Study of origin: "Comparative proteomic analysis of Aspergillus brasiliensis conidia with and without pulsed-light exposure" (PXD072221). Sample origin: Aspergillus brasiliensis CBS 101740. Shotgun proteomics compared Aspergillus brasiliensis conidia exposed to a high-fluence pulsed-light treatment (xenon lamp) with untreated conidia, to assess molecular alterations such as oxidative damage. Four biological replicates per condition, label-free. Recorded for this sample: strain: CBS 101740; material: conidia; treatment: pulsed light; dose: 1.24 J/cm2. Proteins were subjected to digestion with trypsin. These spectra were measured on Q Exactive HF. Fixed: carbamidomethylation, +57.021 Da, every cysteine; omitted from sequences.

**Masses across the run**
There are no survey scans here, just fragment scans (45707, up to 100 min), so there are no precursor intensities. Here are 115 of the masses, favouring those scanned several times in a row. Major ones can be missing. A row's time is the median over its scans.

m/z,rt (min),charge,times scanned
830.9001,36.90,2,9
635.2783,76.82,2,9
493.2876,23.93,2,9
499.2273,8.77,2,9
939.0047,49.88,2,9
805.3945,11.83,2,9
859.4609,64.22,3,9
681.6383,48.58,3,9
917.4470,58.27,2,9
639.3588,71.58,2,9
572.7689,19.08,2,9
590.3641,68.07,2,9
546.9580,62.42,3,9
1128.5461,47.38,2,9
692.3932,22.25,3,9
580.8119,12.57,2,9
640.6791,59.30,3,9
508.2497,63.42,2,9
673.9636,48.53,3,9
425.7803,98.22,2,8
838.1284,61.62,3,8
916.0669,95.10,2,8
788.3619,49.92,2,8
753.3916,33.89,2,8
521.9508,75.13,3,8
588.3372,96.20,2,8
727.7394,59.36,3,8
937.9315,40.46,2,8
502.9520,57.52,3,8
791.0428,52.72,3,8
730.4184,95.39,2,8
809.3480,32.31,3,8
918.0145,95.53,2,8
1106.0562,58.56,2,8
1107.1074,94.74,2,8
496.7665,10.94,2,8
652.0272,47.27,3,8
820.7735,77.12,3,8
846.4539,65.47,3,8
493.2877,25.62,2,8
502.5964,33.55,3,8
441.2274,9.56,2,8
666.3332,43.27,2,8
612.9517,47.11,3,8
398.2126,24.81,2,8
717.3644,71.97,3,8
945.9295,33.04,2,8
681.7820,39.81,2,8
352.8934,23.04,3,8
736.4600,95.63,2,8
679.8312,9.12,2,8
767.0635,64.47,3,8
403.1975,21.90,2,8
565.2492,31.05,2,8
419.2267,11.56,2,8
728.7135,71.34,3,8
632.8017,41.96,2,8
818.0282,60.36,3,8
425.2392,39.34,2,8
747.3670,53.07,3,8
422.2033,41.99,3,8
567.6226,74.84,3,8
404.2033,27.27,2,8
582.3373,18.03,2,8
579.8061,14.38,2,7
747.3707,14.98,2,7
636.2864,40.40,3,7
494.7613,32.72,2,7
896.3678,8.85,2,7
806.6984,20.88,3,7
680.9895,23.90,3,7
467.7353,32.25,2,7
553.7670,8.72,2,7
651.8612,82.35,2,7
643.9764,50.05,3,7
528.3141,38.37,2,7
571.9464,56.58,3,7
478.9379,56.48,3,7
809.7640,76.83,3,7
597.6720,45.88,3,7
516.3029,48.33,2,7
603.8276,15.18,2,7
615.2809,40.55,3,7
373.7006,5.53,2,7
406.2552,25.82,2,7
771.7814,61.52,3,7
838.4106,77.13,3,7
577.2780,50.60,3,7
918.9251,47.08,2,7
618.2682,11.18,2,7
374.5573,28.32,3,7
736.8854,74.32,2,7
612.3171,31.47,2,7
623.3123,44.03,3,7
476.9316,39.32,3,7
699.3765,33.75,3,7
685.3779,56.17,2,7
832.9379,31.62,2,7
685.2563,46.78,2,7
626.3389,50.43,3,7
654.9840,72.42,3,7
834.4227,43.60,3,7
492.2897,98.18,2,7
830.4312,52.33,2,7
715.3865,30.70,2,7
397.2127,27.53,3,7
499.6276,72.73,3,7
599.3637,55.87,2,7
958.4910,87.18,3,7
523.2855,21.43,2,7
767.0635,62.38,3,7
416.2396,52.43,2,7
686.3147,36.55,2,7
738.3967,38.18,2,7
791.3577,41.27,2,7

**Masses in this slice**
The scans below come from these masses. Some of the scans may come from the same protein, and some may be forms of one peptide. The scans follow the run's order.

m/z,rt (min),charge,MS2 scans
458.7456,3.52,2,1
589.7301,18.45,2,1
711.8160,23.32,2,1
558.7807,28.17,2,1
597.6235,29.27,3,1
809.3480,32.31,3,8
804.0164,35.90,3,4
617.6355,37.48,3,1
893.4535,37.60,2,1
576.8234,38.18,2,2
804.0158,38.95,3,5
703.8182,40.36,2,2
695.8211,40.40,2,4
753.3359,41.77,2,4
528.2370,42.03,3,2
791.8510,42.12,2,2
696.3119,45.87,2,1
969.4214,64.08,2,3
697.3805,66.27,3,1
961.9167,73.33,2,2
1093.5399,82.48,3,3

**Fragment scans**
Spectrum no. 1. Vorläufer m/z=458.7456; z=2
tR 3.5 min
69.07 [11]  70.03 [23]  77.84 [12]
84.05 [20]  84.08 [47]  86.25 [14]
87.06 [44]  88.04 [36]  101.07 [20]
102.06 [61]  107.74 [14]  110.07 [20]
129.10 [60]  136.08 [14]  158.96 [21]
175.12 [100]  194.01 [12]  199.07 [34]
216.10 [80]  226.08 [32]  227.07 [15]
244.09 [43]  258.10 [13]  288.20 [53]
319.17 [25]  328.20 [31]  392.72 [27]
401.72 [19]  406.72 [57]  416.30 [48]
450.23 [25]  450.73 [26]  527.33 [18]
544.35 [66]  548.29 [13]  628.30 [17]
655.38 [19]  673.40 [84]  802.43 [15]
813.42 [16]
Peak annotations: 175.12 [y1 +R] | 288.20 [y2 +L] | 416.30 [y3 +K] | 544.35 [y4 +Q] | 673.40 [y5 +E] | 401.72 [y6(2+) +E] | 244.09 [b2 +NE] | 527.33 [y4-NH3] | 655.38 [y5-H2O] | 328.20 [y5-H2O(2+)] | 392.72 [y6-H2O(2+)] | 226.08 [b2-H2O] | 227.07 [b2-NH3] | 87.06 [a1] | 216.10 [a2] | 450.23 [parent-NH3(2+)] | 84.05 [E-H2O immonium] | 84.08 [K-NH3 immonium] | 101.07 [Q immonium] | 102.06 [E immonium] | 450.73 [parent-NH3(2+) 13C]
Peptide matches:
- NEEQKLR (99%)
From: Jacalin-type lectin domain-containing protein (ASPBRDRAFT_59581, A0A1L9U538)

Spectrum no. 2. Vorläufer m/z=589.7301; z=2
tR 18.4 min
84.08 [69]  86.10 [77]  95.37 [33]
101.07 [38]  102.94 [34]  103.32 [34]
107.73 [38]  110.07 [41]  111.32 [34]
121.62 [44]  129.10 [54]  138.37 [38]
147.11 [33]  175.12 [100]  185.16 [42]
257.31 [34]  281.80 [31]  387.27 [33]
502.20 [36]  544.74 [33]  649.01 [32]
Peak annotations: no assignments
Peptide matches: no reliable match

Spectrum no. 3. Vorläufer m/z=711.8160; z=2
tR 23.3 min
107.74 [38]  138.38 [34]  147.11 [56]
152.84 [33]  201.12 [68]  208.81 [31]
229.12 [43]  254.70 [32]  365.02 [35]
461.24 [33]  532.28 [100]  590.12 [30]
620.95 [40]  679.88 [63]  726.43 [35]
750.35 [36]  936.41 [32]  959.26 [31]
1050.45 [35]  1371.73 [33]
Peak annotations: 461.24 [y5] | 532.28 [y6 +A] | 750.35 [y7 +W(diox)] | 936.41 [y9 +GE] | 1050.45 [y10 +N] | 229.12 [b2 +DL] | 201.12 [a2]
Peptide matches:
- DLGSNGEW(diox)AGATGR (40%)
- none of these (60%)
From: Jacalin-type lectin domain-containing protein (ASPBRDRAFT_59581, A0A1L9U538), if the peptide is right

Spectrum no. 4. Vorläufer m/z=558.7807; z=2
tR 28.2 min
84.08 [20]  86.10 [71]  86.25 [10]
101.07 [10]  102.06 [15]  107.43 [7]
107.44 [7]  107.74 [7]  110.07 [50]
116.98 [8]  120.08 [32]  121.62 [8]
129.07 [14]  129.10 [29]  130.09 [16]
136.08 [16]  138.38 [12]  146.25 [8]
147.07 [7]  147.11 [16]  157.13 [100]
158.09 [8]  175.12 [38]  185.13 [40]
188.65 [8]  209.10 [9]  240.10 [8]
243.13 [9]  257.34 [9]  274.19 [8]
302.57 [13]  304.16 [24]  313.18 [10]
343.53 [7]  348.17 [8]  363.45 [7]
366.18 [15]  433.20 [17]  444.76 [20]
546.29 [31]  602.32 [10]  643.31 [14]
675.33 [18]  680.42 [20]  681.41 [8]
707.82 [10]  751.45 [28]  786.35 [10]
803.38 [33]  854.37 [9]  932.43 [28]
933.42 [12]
Peak annotations: 175.12 [y1 +R] | 304.16 [y2 +E] | 433.20 [y3 +E] | 546.29 [y4 +I] | 675.33 [y5 +E] | 803.38 [y6 +Q] | 932.43 [y7 +E] | 185.13 [b2 +AL] | 158.09 [y1-NH3] | 786.35 [y6-NH3] | 157.13 [a2] | 243.13 [int(LE)] | 86.10 [L/I immonium] | 101.07 [Q immonium] | 102.06 [E immonium]
Peptide matches:
- ALEQEIEER (99%)
From: PWWP domain-containing protein (ASPBRDRAFT_30009, A0A1L9UIT6)

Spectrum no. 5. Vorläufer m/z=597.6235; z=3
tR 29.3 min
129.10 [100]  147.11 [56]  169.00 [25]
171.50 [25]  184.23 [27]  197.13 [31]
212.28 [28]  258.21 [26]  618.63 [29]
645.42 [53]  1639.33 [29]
Peak annotations: 147.11 [y1 +K] | 129.10 [b2(2+) +KK]
Peptide matches:
- KKDNDSEAQSDEKPAK via the M+1 peak (60%)
- none of these (40%)
From: PWWP domain-containing protein (ASPBRDRAFT_30009, A0A1L9UIT6), if the peptide is right

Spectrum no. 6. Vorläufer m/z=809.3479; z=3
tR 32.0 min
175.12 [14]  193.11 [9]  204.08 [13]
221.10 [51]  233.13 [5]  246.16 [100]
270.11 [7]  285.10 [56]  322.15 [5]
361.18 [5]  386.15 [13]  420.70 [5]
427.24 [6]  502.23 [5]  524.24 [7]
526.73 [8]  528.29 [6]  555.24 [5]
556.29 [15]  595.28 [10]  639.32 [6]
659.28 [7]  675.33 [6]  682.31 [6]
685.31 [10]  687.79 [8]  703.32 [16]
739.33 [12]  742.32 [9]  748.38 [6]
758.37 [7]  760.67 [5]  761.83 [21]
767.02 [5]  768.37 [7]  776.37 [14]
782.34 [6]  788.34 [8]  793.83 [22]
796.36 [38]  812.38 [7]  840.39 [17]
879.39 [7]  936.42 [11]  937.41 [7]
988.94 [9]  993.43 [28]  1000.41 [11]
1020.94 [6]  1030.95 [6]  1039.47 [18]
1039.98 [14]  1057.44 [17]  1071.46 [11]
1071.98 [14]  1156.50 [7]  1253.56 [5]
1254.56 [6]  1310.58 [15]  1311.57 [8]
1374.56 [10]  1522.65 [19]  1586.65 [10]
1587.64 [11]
Peak annotations: 175.12 [y1 +R] | 246.16 [y2 +A] | 361.18 [y3 +D] | 524.24 [y4 +Y] | 595.28 [y5 +A] | 682.31 [y6 +S] | 739.33 [y7 +G] | 796.36 [y8 +G] | 659.28 [y13(2+)] | 1374.56 [y14 +G] | 687.79 [y14(2+)] | 1586.65 [y16 +PD] | 793.83 [y16(2+)] | 1020.94 [y20(2+)] | 1071.46 [y21(2+) +T] | 285.10 [b2 +M(ox)H] | 386.15 [b3 +T] | 703.32 [b6 +FGL] | 840.39 [b7 +H] | 420.70 [b7(2+)] | 526.73 [b9(2+) +PD] | 555.24 [b10(2+) +G] | 221.10 [b2-CH4SO] | 322.15 [b3-CH4SO] | 639.32 [b6-CH4SO] | 685.31 [b6-H2O] | 675.33 [a6] | 270.11 [int(PDG)] | 1587.64 [y16 13C]
Peptide matches:
- M(ox)HTFGLHPDGPFGGM(diox)GGSAYDAR (80%)
- none of these (20%)
From: Jacalin-type lectin domain-containing protein (ASPBRDRAFT_59581, A0A1L9U538), if the peptide is right

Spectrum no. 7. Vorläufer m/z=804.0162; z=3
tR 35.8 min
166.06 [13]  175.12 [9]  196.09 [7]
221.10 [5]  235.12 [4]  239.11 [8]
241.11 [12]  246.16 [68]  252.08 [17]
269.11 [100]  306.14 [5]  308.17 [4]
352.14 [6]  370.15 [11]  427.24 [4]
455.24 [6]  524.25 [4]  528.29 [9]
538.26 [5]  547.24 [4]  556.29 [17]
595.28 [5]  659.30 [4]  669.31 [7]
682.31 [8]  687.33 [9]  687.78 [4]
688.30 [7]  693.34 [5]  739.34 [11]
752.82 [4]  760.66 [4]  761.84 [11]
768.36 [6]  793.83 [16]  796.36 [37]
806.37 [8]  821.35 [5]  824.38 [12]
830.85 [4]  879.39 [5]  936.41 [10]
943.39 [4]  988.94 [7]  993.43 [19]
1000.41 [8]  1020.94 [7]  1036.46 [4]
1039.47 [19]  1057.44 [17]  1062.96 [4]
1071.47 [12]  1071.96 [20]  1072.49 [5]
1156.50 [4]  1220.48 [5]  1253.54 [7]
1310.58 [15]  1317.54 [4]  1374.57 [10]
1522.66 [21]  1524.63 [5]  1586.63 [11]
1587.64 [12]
Peak annotations: 175.12 [y1 +R] | 246.16 [y2 +A] | 524.25 [y4 +YD] | 595.28 [y5 +A] | 682.31 [y6 +S] | 739.34 [y7 +G] | 796.36 [y8 +G] | 943.39 [y9 +M(ox)] | 1000.41 [y10 +G] | 1057.44 [y11 +G] | 1317.54 [y13 +P(ox)F] | 1374.57 [y14 +G] | 687.78 [y14(2+)] | 1586.63 [y16 +PD] | 793.83 [y16(2+)] | 1020.94 [y20(2+)] | 1071.47 [y21(2+) +T] | 269.11 [b2 +MH] | 370.15 [b3 +T] | 687.33 [b6 +FGL] | 824.38 [b7 +H] | 1036.46 [b9 +PD] | 547.24 [b10(2+) +G] | 879.39 [y9-CH4SO] | 936.41 [y10-CH4SO] | 993.43 [y11-CH4SO] | 1253.54 [y13-CH4SO] | 1310.58 [y14-CH4SO] | 988.94 [y20-CH4SO(2+)] | 1039.47 [y21-CH4SO(2+)] | 1062.96 [y21-NH3(2+)] | 352.14 [b3-H2O] | 669.31 [b6-H2O] | 806.37 [b7-H2O] | 241.11 [a2] | 221.10 [int(HT-H2O)] | 235.12 [int(HP)] | 239.11 [int(HT)] | 306.14 [int(TFG)] | 308.17 [int(GLH)] | 455.24 [int(FGLH)] | 1071.96 [y21(2+) 13C] | 1587.64 [y16 13C]
Peptide matches:
- MHTFGLHPDGP(ox)FGGM(ox)GGSAYDAR (99%)
From: Jacalin-type lectin domain-containing protein (ASPBRDRAFT_59581, A0A1L9U538)

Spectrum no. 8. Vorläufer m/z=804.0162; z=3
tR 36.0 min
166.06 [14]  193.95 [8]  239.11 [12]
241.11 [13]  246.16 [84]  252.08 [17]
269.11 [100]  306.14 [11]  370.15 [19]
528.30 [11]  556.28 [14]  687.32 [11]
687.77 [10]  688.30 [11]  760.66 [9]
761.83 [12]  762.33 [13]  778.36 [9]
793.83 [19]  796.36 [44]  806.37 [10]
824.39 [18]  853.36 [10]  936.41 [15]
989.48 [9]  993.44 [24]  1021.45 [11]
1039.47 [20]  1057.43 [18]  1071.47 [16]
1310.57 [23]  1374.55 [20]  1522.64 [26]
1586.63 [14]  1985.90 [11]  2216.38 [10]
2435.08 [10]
Peak annotations: 246.16 [y2 +AR] | 796.36 [y8] | 1057.43 [y11 +GGM(ox)] | 1374.55 [y14 +GP(ox)F] | 1586.63 [y16 +PD] | 793.83 [y16(2+)] | 1071.47 [y21(2+)] | 269.11 [b2 +MH] | 370.15 [b3 +T] | 687.32 [b6 +FGL] | 824.39 [b7 +H] | 778.36 [y8-H2O] | 936.41 [y10-CH4SO] | 993.44 [y11-CH4SO] | 1310.57 [y14-CH4SO] | 761.83 [y16-CH4SO(2+)] | 853.36 [y17-H2O(2+)] | 1039.47 [y21-CH4SO(2+)] | 806.37 [b7-H2O] | 241.11 [a2] | 239.11 [int(HT)] | 306.14 [int(TFG)] | 762.33 [y16-CH4SO(2+) 13C]
Peptide matches:
- MHTFGLHPDGP(ox)FGGM(ox)GGSAYDAR (20%)
- MHTFGLHP(ox)DGPFGGM(ox)GGSAYDAR (15%)
- none of these (65%)
From: Jacalin-type lectin domain-containing protein (ASPBRDRAFT_59581, A0A1L9U538), if the peptide is right

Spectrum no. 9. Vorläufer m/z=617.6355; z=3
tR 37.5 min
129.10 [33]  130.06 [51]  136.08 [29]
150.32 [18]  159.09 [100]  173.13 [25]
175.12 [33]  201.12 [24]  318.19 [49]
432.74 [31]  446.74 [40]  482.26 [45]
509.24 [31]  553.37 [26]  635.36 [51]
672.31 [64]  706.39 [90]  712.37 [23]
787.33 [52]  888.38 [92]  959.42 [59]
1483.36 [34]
Peak annotations: 175.12 [y1 +R] | 509.24 [y4 +NGY] | 672.31 [y5 +Y] | 787.33 [y6 +D] | 888.38 [y7 +T] | 959.42 [y8 +A] | 635.36 [b5] | 318.19 [b5(2+)] | 706.39 [b6 +A] | 446.74 [b7(2+) +W] | 482.26 [b8(2+) +A] | 136.08 [Y immonium] | 159.09 [W immonium]
Peptide matches:
- LRHLDAWATDYNGYR (99%)
From: Jacalin-type lectin domain-containing protein (ASPBRDRAFT_59581, A0A1L9U538)

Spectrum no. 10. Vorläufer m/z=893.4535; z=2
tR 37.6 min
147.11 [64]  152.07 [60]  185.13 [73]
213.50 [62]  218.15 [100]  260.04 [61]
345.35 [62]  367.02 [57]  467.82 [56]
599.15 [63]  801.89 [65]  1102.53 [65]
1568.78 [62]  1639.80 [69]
Peak annotations: 147.11 [y1 +K] | 218.15 [y2 +A] | 1102.53 [y10] | 185.13 [b2 +AL] | 1568.78 [b14] | 1639.80 [b15 +A]
Peptide matches:
- ALEQEIEEREAQAAAK (90%)
From: PWWP domain-containing protein (ASPBRDRAFT_30009, A0A1L9UIT6)

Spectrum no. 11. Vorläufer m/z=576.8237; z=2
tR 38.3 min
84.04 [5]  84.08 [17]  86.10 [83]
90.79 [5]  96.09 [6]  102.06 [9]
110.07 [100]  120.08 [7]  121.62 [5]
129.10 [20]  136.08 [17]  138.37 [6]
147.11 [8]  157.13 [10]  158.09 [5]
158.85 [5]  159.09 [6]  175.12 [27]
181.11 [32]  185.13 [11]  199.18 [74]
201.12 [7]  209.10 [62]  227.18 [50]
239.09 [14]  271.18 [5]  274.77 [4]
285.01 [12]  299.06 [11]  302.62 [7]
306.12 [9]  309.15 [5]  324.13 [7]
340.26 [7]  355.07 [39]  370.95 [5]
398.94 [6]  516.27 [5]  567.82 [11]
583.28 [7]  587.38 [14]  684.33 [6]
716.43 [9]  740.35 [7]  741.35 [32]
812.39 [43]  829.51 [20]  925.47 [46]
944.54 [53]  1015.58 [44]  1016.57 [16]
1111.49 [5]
Peak annotations: 175.12 [y1 +R] | 587.38 [y5] | 716.43 [y6 +E] | 829.51 [y7 +L] | 944.54 [y8 +D] | 1015.58 [y9 +A] | 209.10 [b2 +HA] | 324.13 [b3 +D] | 158.09 [y1-NH3] | 271.18 [y2-NH3] | 306.12 [b3-H2O] | 181.11 [a2] | 567.82 [parent-H2O(2+)] | 199.18 [int(II-CO)] | 201.12 [int(SI)] | 227.18 [int(II)] | 84.04 [E-H2O immonium] | 86.10 [L/I immonium] | 102.06 [E immonium] | 110.07 [H immonium]
Peptide matches:
- HADLEVSIIR (99%)
From: PWWP domain-containing protein (ASPBRDRAFT_30009, A0A1L9UIT6)

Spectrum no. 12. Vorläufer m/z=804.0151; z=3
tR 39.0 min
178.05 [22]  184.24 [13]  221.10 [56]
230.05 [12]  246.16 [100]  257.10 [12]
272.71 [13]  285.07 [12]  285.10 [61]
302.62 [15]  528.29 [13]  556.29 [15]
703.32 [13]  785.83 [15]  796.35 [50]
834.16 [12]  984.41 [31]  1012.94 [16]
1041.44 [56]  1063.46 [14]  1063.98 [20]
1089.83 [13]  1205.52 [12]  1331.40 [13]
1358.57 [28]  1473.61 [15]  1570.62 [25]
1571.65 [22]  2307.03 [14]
Peak annotations: 246.16 [y2 +AR] | 796.35 [y8] | 1358.57 [y14] | 1473.61 [y15 +D] | 1570.62 [y16 +P] | 785.83 [y16(2+)] | 1012.94 [y20(2+)] | 1063.46 [y21(2+) +T] | 285.10 [b2 +M(ox)H] | 703.32 [b6] | 221.10 [b2-CH4SO] | 257.10 [a2]
Peptide matches:
- M(ox)HTFGLHPDGPFGGM(ox)GGSAYDAR (65%)
- M(ox)HTFGLHPDGP(ox)FGGMGGSAYDAR (20%)
- none of these (15%)
From: Jacalin-type lectin domain-containing protein (ASPBRDRAFT_59581, A0A1L9U538)

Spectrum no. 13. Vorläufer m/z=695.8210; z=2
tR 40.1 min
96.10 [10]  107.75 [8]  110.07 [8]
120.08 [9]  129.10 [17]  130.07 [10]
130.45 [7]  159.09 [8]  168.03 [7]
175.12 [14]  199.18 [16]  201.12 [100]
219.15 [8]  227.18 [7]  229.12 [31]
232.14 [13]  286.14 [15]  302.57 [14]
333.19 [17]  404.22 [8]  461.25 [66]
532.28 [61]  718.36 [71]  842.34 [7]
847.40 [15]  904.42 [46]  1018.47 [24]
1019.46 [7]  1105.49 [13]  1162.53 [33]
Peak annotations: 175.12 [y1 +R] | 232.14 [y2 +G] | 333.19 [y3 +T] | 404.22 [y4 +A] | 461.25 [y5 +G] | 532.28 [y6 +A] | 718.36 [y7 +W] | 847.40 [y8 +E] | 904.42 [y9 +G] | 1018.47 [y10 +N] | 1105.49 [y11 +S] | 1162.53 [y12 +G] | 229.12 [b2 +DL] | 286.14 [b3 +G] | 842.34 [b8-NH3] | 201.12 [a2] | 159.09 [W immonium]
Peptide matches:
- DLGSNGEWAGATGR (99%)
From: Jacalin-type lectin domain-containing protein (ASPBRDRAFT_59581, A0A1L9U538)

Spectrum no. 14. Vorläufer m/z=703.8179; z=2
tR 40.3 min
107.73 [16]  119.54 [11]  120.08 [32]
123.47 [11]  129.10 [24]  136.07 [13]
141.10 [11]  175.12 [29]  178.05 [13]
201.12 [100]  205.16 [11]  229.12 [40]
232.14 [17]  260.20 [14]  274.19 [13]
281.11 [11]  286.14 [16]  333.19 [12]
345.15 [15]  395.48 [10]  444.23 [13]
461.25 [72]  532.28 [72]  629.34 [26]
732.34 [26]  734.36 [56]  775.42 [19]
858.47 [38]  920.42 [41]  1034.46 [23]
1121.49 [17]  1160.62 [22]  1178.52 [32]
Relative to scan 13, the neutral mass is about 15.99 Da heavier. Shared peaks include scan 13's b2, b3, y1, y2, y3, y5 and y6. Shifted by that mass: scan 13's y7 to 734.36, y9 to 920.42, y10 to 1034.46, y11 to 1121.49, y12 to 1178.52.
Peak annotations: 175.12 [y1 +R] | 232.14 [y2 +G] | 333.19 [y3 +T] | 461.25 [y5 +GA] | 532.28 [y6 +A] | 734.36 [y7 +W(ox)] | 920.42 [y9 +GE] | 1034.46 [y10 +N] | 1121.49 [y11 +S] | 1178.52 [y12 +G] | 229.12 [b2 +DL] | 286.14 [b3 +G] | 201.12 [a2]
Peptide matches:
- DLGSNGEW(ox)AGATGR (90%)
From: Jacalin-type lectin domain-containing protein (ASPBRDRAFT_59581, A0A1L9U538)

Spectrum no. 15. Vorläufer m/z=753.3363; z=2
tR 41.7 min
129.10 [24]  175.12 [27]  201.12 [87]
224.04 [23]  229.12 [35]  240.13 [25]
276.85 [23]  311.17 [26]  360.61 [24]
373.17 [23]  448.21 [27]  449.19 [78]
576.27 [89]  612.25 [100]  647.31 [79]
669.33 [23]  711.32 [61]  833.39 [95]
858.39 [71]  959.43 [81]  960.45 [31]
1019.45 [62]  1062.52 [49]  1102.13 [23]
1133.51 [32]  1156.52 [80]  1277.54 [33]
Against scan 13, the neutral mass is about 115.03 Da heavier. The peaks in common include that scan's b2. Moved by the same mass: that scan's y3 to 448.21 (y4 here), y5 to 576.27 (y6 here), y6 to 647.31 (y7 here), y7 to 833.39 (y8 here), y9 to 1019.45 (y10 here).
Peak annotations: 448.21 [y4] | 576.27 [y6 +GA] | 647.31 [y7 +A] | 833.39 [y8 +W] | 1019.45 [y10 +GE] | 1133.51 [y11 +N] | 1277.54 [y13 +GS] | 229.12 [b2 +DL] | 373.17 [b4 +GS] | 201.12 [a2]
Peptide matches:
- DLGSNGEWAGATGRD (99%)
From: Jacalin-type lectin domain-containing protein (ASPBRDRAFT_59581, A0A1L9U538)

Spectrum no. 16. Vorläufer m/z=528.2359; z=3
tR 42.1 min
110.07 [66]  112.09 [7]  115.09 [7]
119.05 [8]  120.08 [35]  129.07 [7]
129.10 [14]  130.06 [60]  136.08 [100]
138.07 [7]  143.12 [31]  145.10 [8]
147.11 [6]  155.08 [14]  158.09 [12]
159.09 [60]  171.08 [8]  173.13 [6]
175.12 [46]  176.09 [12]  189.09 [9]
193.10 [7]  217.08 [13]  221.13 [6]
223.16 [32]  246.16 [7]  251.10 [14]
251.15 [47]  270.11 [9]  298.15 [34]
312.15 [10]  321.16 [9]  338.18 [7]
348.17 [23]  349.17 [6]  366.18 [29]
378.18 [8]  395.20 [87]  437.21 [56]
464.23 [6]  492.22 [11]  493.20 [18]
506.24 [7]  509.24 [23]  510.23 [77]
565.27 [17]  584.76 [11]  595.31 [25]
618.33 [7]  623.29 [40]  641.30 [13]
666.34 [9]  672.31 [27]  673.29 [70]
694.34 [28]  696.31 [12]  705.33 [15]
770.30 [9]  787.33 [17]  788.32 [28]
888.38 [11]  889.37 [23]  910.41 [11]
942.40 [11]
Peak annotations: 175.12 [y1 +R] | 338.18 [y2 +Y] | 395.20 [y3 +G] | 510.23 [y4 +N(deam)] | 673.29 [y5 +Y] | 788.32 [y6 +D] | 889.37 [y7 +T] | 251.15 [b2 +HL] | 366.18 [b3 +D] | 437.21 [b4 +A] | 623.29 [b5 +W] | 312.15 [b5(2+)] | 694.34 [b6 +A] | 910.41 [b8 +TD] | 158.09 [y1-NH3] | 321.16 [y2-NH3] | 378.18 [y3-NH3] | 493.20 [y4-NH3] | 770.30 [y6-H2O] | 942.40 [y8-H2O] | 348.17 [b3-H2O] | 223.16 [a2] | 666.34 [a6] | 189.09 [int(TD-CO)] | 217.08 [int(TD)] | 110.07 [H immonium] | 112.09 [R-NH3 immonium] | 136.08 [Y immonium] | 159.09 [W immonium]
Peptide matches:
- HLDAWATDYN(deam)GYR (99%)
From: Jacalin-type lectin domain-containing protein (ASPBRDRAFT_59581, A0A1L9U538)

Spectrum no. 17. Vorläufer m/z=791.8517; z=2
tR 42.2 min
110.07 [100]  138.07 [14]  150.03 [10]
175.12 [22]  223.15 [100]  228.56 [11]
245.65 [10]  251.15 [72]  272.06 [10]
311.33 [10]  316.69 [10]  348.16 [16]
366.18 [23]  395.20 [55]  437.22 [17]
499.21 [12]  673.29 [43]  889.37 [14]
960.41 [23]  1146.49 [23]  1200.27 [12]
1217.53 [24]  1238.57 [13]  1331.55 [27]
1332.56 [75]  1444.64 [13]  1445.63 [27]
Same neutral mass as scan 16, in a different charge state and at about the same time. Shared peaks include scan 16's b2, b3, b4, y1, y3, y5 and y7.
Peak annotations: 175.12 [y1 +R] | 395.20 [y3 +GY] | 673.29 [y5 +YN(deam)] | 889.37 [y7 +TD] | 960.41 [y8 +A] | 1146.49 [y9 +W] | 1217.53 [y10 +A] | 1332.56 [y11 +D] | 1445.63 [y12 +L] | 251.15 [b2 +HL] | 366.18 [b3 +D] | 437.22 [b4 +A] | 348.16 [b3-H2O] | 223.15 [a2] | 110.07 [H immonium]
Peptide matches:
- HLDAWATDYN(deam)GYR (99%)
From: Jacalin-type lectin domain-containing protein (ASPBRDRAFT_59581, A0A1L9U538)

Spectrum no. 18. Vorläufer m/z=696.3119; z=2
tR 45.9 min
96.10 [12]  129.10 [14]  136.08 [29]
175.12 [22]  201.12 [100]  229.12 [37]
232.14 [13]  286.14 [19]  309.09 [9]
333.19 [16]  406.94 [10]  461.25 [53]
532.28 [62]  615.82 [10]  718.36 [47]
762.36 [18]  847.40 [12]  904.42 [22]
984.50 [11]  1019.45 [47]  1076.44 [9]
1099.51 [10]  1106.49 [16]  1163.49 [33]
Compared with scan 13, this peptide measures about 0.98 Da heavier. The peaks in common include scan 13's y1, y2, y3, y5, y6, y7, y8 and y9. Shifted by that mass: scan 13's y10 to 1019.45, y11 to 1106.49, y12 to 1163.49.
Peak annotations: 175.12 [y1 +R] | 232.14 [y2 +G] | 333.19 [y3 +T] | 461.25 [y5 +GA] | 532.28 [y6 +A] | 718.36 [y7 +W] | 847.40 [y8 +E] | 904.42 [y9 +G] | 1019.45 [y10 +N(deam)] | 1106.49 [y11 +S] | 1163.49 [y12 +G] | 229.12 [b2 +DL] | 286.14 [b3 +G] | 201.12 [a2]
Peptide matches:
- DLGSN(deam)GEWAGATGR (99%)
From: Jacalin-type lectin domain-containing protein (ASPBRDRAFT_59581, A0A1L9U538)

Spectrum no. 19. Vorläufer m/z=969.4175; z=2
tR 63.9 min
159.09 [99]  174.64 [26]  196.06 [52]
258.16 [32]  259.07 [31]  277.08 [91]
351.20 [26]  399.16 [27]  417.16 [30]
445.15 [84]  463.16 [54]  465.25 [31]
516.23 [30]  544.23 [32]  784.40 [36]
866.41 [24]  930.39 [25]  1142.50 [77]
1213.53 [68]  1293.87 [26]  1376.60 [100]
Peak annotations: 351.20 [y3 +GFK] | 465.25 [y4 +N] | 784.40 [y7 +GYV] | 1142.50 [y11] | 1213.53 [y12 +A] | 1376.60 [y13 +Y] | 277.08 [b2 +EM(ox)] | 463.16 [b3 +W] | 259.07 [b2-H2O] | 399.16 [b3-CH4SO] | 445.15 [b3-H2O] | 544.23 [b4-H2O] | 159.09 [W immonium]
Peptide matches:
- EM(ox)WVYAGDGEGYVNGFK (90%)
From: Jacalin-type lectin domain-containing protein (ASPBRDRAFT_59581, A0A1L9U538)

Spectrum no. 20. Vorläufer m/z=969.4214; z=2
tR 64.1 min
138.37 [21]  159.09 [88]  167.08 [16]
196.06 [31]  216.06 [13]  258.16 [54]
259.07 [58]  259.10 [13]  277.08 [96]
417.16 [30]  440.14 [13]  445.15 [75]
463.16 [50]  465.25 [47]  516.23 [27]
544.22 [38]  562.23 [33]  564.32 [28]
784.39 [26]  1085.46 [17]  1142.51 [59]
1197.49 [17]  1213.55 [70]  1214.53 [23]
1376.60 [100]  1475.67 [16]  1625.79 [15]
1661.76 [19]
Same precursor as scan 19 and at about the same time. Shared peaks include that scan's b2, b3, y4, y7, y11, y12 and y13.
Peak annotations: 465.25 [y4] | 564.32 [y5 +V] | 784.39 [y7 +GY] | 1142.51 [y11] | 1213.55 [y12 +A] | 1376.60 [y13 +Y] | 1475.67 [y14 +V] | 1661.76 [y15 +W] | 277.08 [b2 +EM(ox)] | 463.16 [b3 +W] | 562.23 [b4 +V] | 259.07 [b2-H2O] | 445.15 [b3-H2O] | 544.22 [b4-H2O] | 159.09 [W immonium]
Peptide matches:
- EM(ox)WVYAGDGEGYVNGFK (99%)
From: Jacalin-type lectin domain-containing protein (ASPBRDRAFT_59581, A0A1L9U538)

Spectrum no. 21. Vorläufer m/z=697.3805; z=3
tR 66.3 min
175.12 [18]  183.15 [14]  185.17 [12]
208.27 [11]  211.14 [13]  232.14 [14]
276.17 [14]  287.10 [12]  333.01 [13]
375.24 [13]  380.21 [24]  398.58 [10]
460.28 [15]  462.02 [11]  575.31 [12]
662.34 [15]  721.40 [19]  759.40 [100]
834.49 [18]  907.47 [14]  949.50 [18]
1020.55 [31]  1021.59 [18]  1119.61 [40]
Peak annotations: 175.12 [y1 +R] | 460.28 [y4 +ATI] | 575.31 [y5 +D] | 662.34 [y6 +S] | 759.40 [y7 +P] | 380.21 [y7(2+)] | 1021.59 [b10] | 949.50 [b18-H2O(2+)] | 183.15 [int(PI-CO)] | 211.14 [int(PI)]
Peptide matches:
- SKPIPSLALNYFPSDATIR (90%)
From: Signal recognition particle subunit SRP68 (ASPBRDRAFT_40422, A0A1L9UU09)

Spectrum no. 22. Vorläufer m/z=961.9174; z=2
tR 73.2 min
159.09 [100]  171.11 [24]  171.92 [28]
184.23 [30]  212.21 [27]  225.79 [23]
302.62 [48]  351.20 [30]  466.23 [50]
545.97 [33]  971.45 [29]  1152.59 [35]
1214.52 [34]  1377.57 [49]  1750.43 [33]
Peak annotations: 351.20 [y3 +GFK] | 466.23 [y4 +N(deam)] | 971.45 [y9] | 1214.52 [y12 +AGD] | 1377.57 [y13 +Y] | 159.09 [W immonium]
Peptide matches:
- EMWVYAGDGEGYVN(deam)GFK (90%)
From: Jacalin-type lectin domain-containing protein (ASPBRDRAFT_59581, A0A1L9U538)

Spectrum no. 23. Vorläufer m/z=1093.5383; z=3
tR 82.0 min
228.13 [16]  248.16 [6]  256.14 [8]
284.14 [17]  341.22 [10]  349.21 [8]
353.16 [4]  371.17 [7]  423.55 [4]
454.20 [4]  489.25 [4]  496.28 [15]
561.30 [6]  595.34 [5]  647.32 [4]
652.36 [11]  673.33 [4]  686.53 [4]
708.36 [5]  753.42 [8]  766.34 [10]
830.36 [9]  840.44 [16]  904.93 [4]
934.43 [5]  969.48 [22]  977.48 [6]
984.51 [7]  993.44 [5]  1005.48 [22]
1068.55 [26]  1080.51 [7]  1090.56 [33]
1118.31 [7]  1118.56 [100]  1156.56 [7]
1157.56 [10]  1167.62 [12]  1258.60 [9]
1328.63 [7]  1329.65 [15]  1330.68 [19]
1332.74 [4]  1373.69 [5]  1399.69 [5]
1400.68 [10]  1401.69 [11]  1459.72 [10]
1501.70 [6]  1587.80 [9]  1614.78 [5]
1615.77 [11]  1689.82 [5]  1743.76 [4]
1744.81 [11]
Peak annotations: no assignments
Peptide matches: unknown
Some peaks fit a peptide that may have been co-isolated: FFAERDPAAIPWSTTGAEYVVESTGVFTTK/3 at m/z 1093.20, with 248.16 [y2] | 349.21 [y3] | 496.28 [y4] | 595.34 [y5] | 753.42 [y7] | 840.44 [y8] | 1005.48 [b9] | 1068.55 [y10] | 1118.56 [b10] | 1167.62 [y11] | 1330.68 [y12] | 1401.69 [b12] | 1587.80 [y15]

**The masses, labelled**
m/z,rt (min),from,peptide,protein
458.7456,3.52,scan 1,NEEQKLR,Jacalin-type lectin domain-containing protein (A0A1L9U538)
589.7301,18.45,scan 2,no label,-
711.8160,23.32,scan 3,DLGSNGEW(diox)AGATGR (only a guess),"Jacalin-type lectin domain-containing protein (A0A1L9U538), if the peptide is right"
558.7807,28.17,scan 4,ALEQEIEER,PWWP domain-containing protein (A0A1L9UIT6)
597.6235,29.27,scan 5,KKDNDSEAQSDEKPAK via the M+1 peak (uncertain),"PWWP domain-containing protein (A0A1L9UIT6), if the peptide is right"
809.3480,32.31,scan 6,M(ox)HTFGLHPDGPFGGM(diox)GGSAYDAR (uncertain),"Jacalin-type lectin domain-containing protein (A0A1L9U538), if the peptide is right"
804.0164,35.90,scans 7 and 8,MHTFGLHPDGP(ox)FGGM(ox)GGSAYDAR,Jacalin-type lectin domain-containing protein (A0A1L9U538)
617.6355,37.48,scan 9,LRHLDAWATDYNGYR,Jacalin-type lectin domain-containing protein (A0A1L9U538)
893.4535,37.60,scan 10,ALEQEIEEREAQAAAK,PWWP domain-containing protein (A0A1L9UIT6)
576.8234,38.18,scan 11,HADLEVSIIR,PWWP domain-containing protein (A0A1L9UIT6)
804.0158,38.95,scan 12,M(ox)HTFGLHPDGPFGGM(ox)GGSAYDAR (site uncertain),Jacalin-type lectin domain-containing protein (A0A1L9U538)
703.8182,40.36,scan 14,DLGSNGEW(ox)AGATGR,Jacalin-type lectin domain-containing protein (A0A1L9U538)
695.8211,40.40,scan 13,DLGSNGEWAGATGR,Jacalin-type lectin domain-containing protein (A0A1L9U538)
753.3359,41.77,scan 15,DLGSNGEWAGATGRD,Jacalin-type lectin domain-containing protein (A0A1L9U538)
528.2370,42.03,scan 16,HLDAWATDYN(deam)GYR,Jacalin-type lectin domain-containing protein (A0A1L9U538)
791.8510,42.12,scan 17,HLDAWATDYN(deam)GYR,Jacalin-type lectin domain-containing protein (A0A1L9U538)
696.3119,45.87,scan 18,DLGSN(deam)GEWAGATGR,Jacalin-type lectin domain-containing protein (A0A1L9U538)
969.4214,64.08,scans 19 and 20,EM(ox)WVYAGDGEGYVNGFK,Jacalin-type lectin domain-containing protein (A0A1L9U538)
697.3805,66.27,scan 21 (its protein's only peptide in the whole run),SKPIPSLALNYFPSDATIR,Signal recognition particle subunit SRP68 (A0A1L9UU09) (rests on one peptide)
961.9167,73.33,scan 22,EMWVYAGDGEGYVN(deam)GFK,Jacalin-type lectin domain-containing protein (A0A1L9U538)
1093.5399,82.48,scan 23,no label,-

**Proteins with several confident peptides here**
- Scans 1, 7, 9, 12, 13, 14, 15, 16, 17, 18, 19, 20 and 22: 7 peptides of Jacalin-type lectin domain-containing protein (ASPBRDRAFT_59581, A0A1L9U538). These scans cover residues 1-43, 84-100 and 124-138 of its 156 residues. Scans 3, 6 and 8 may belong here too.
- Scans 4, 10 and 11: 3 peptides of PWWP domain-containing protein (ASPBRDRAFT_30009, A0A1L9UIT6). These scans cover residues 306-321 and 490-499 of its 667 residues. Scan 5 may belong here too.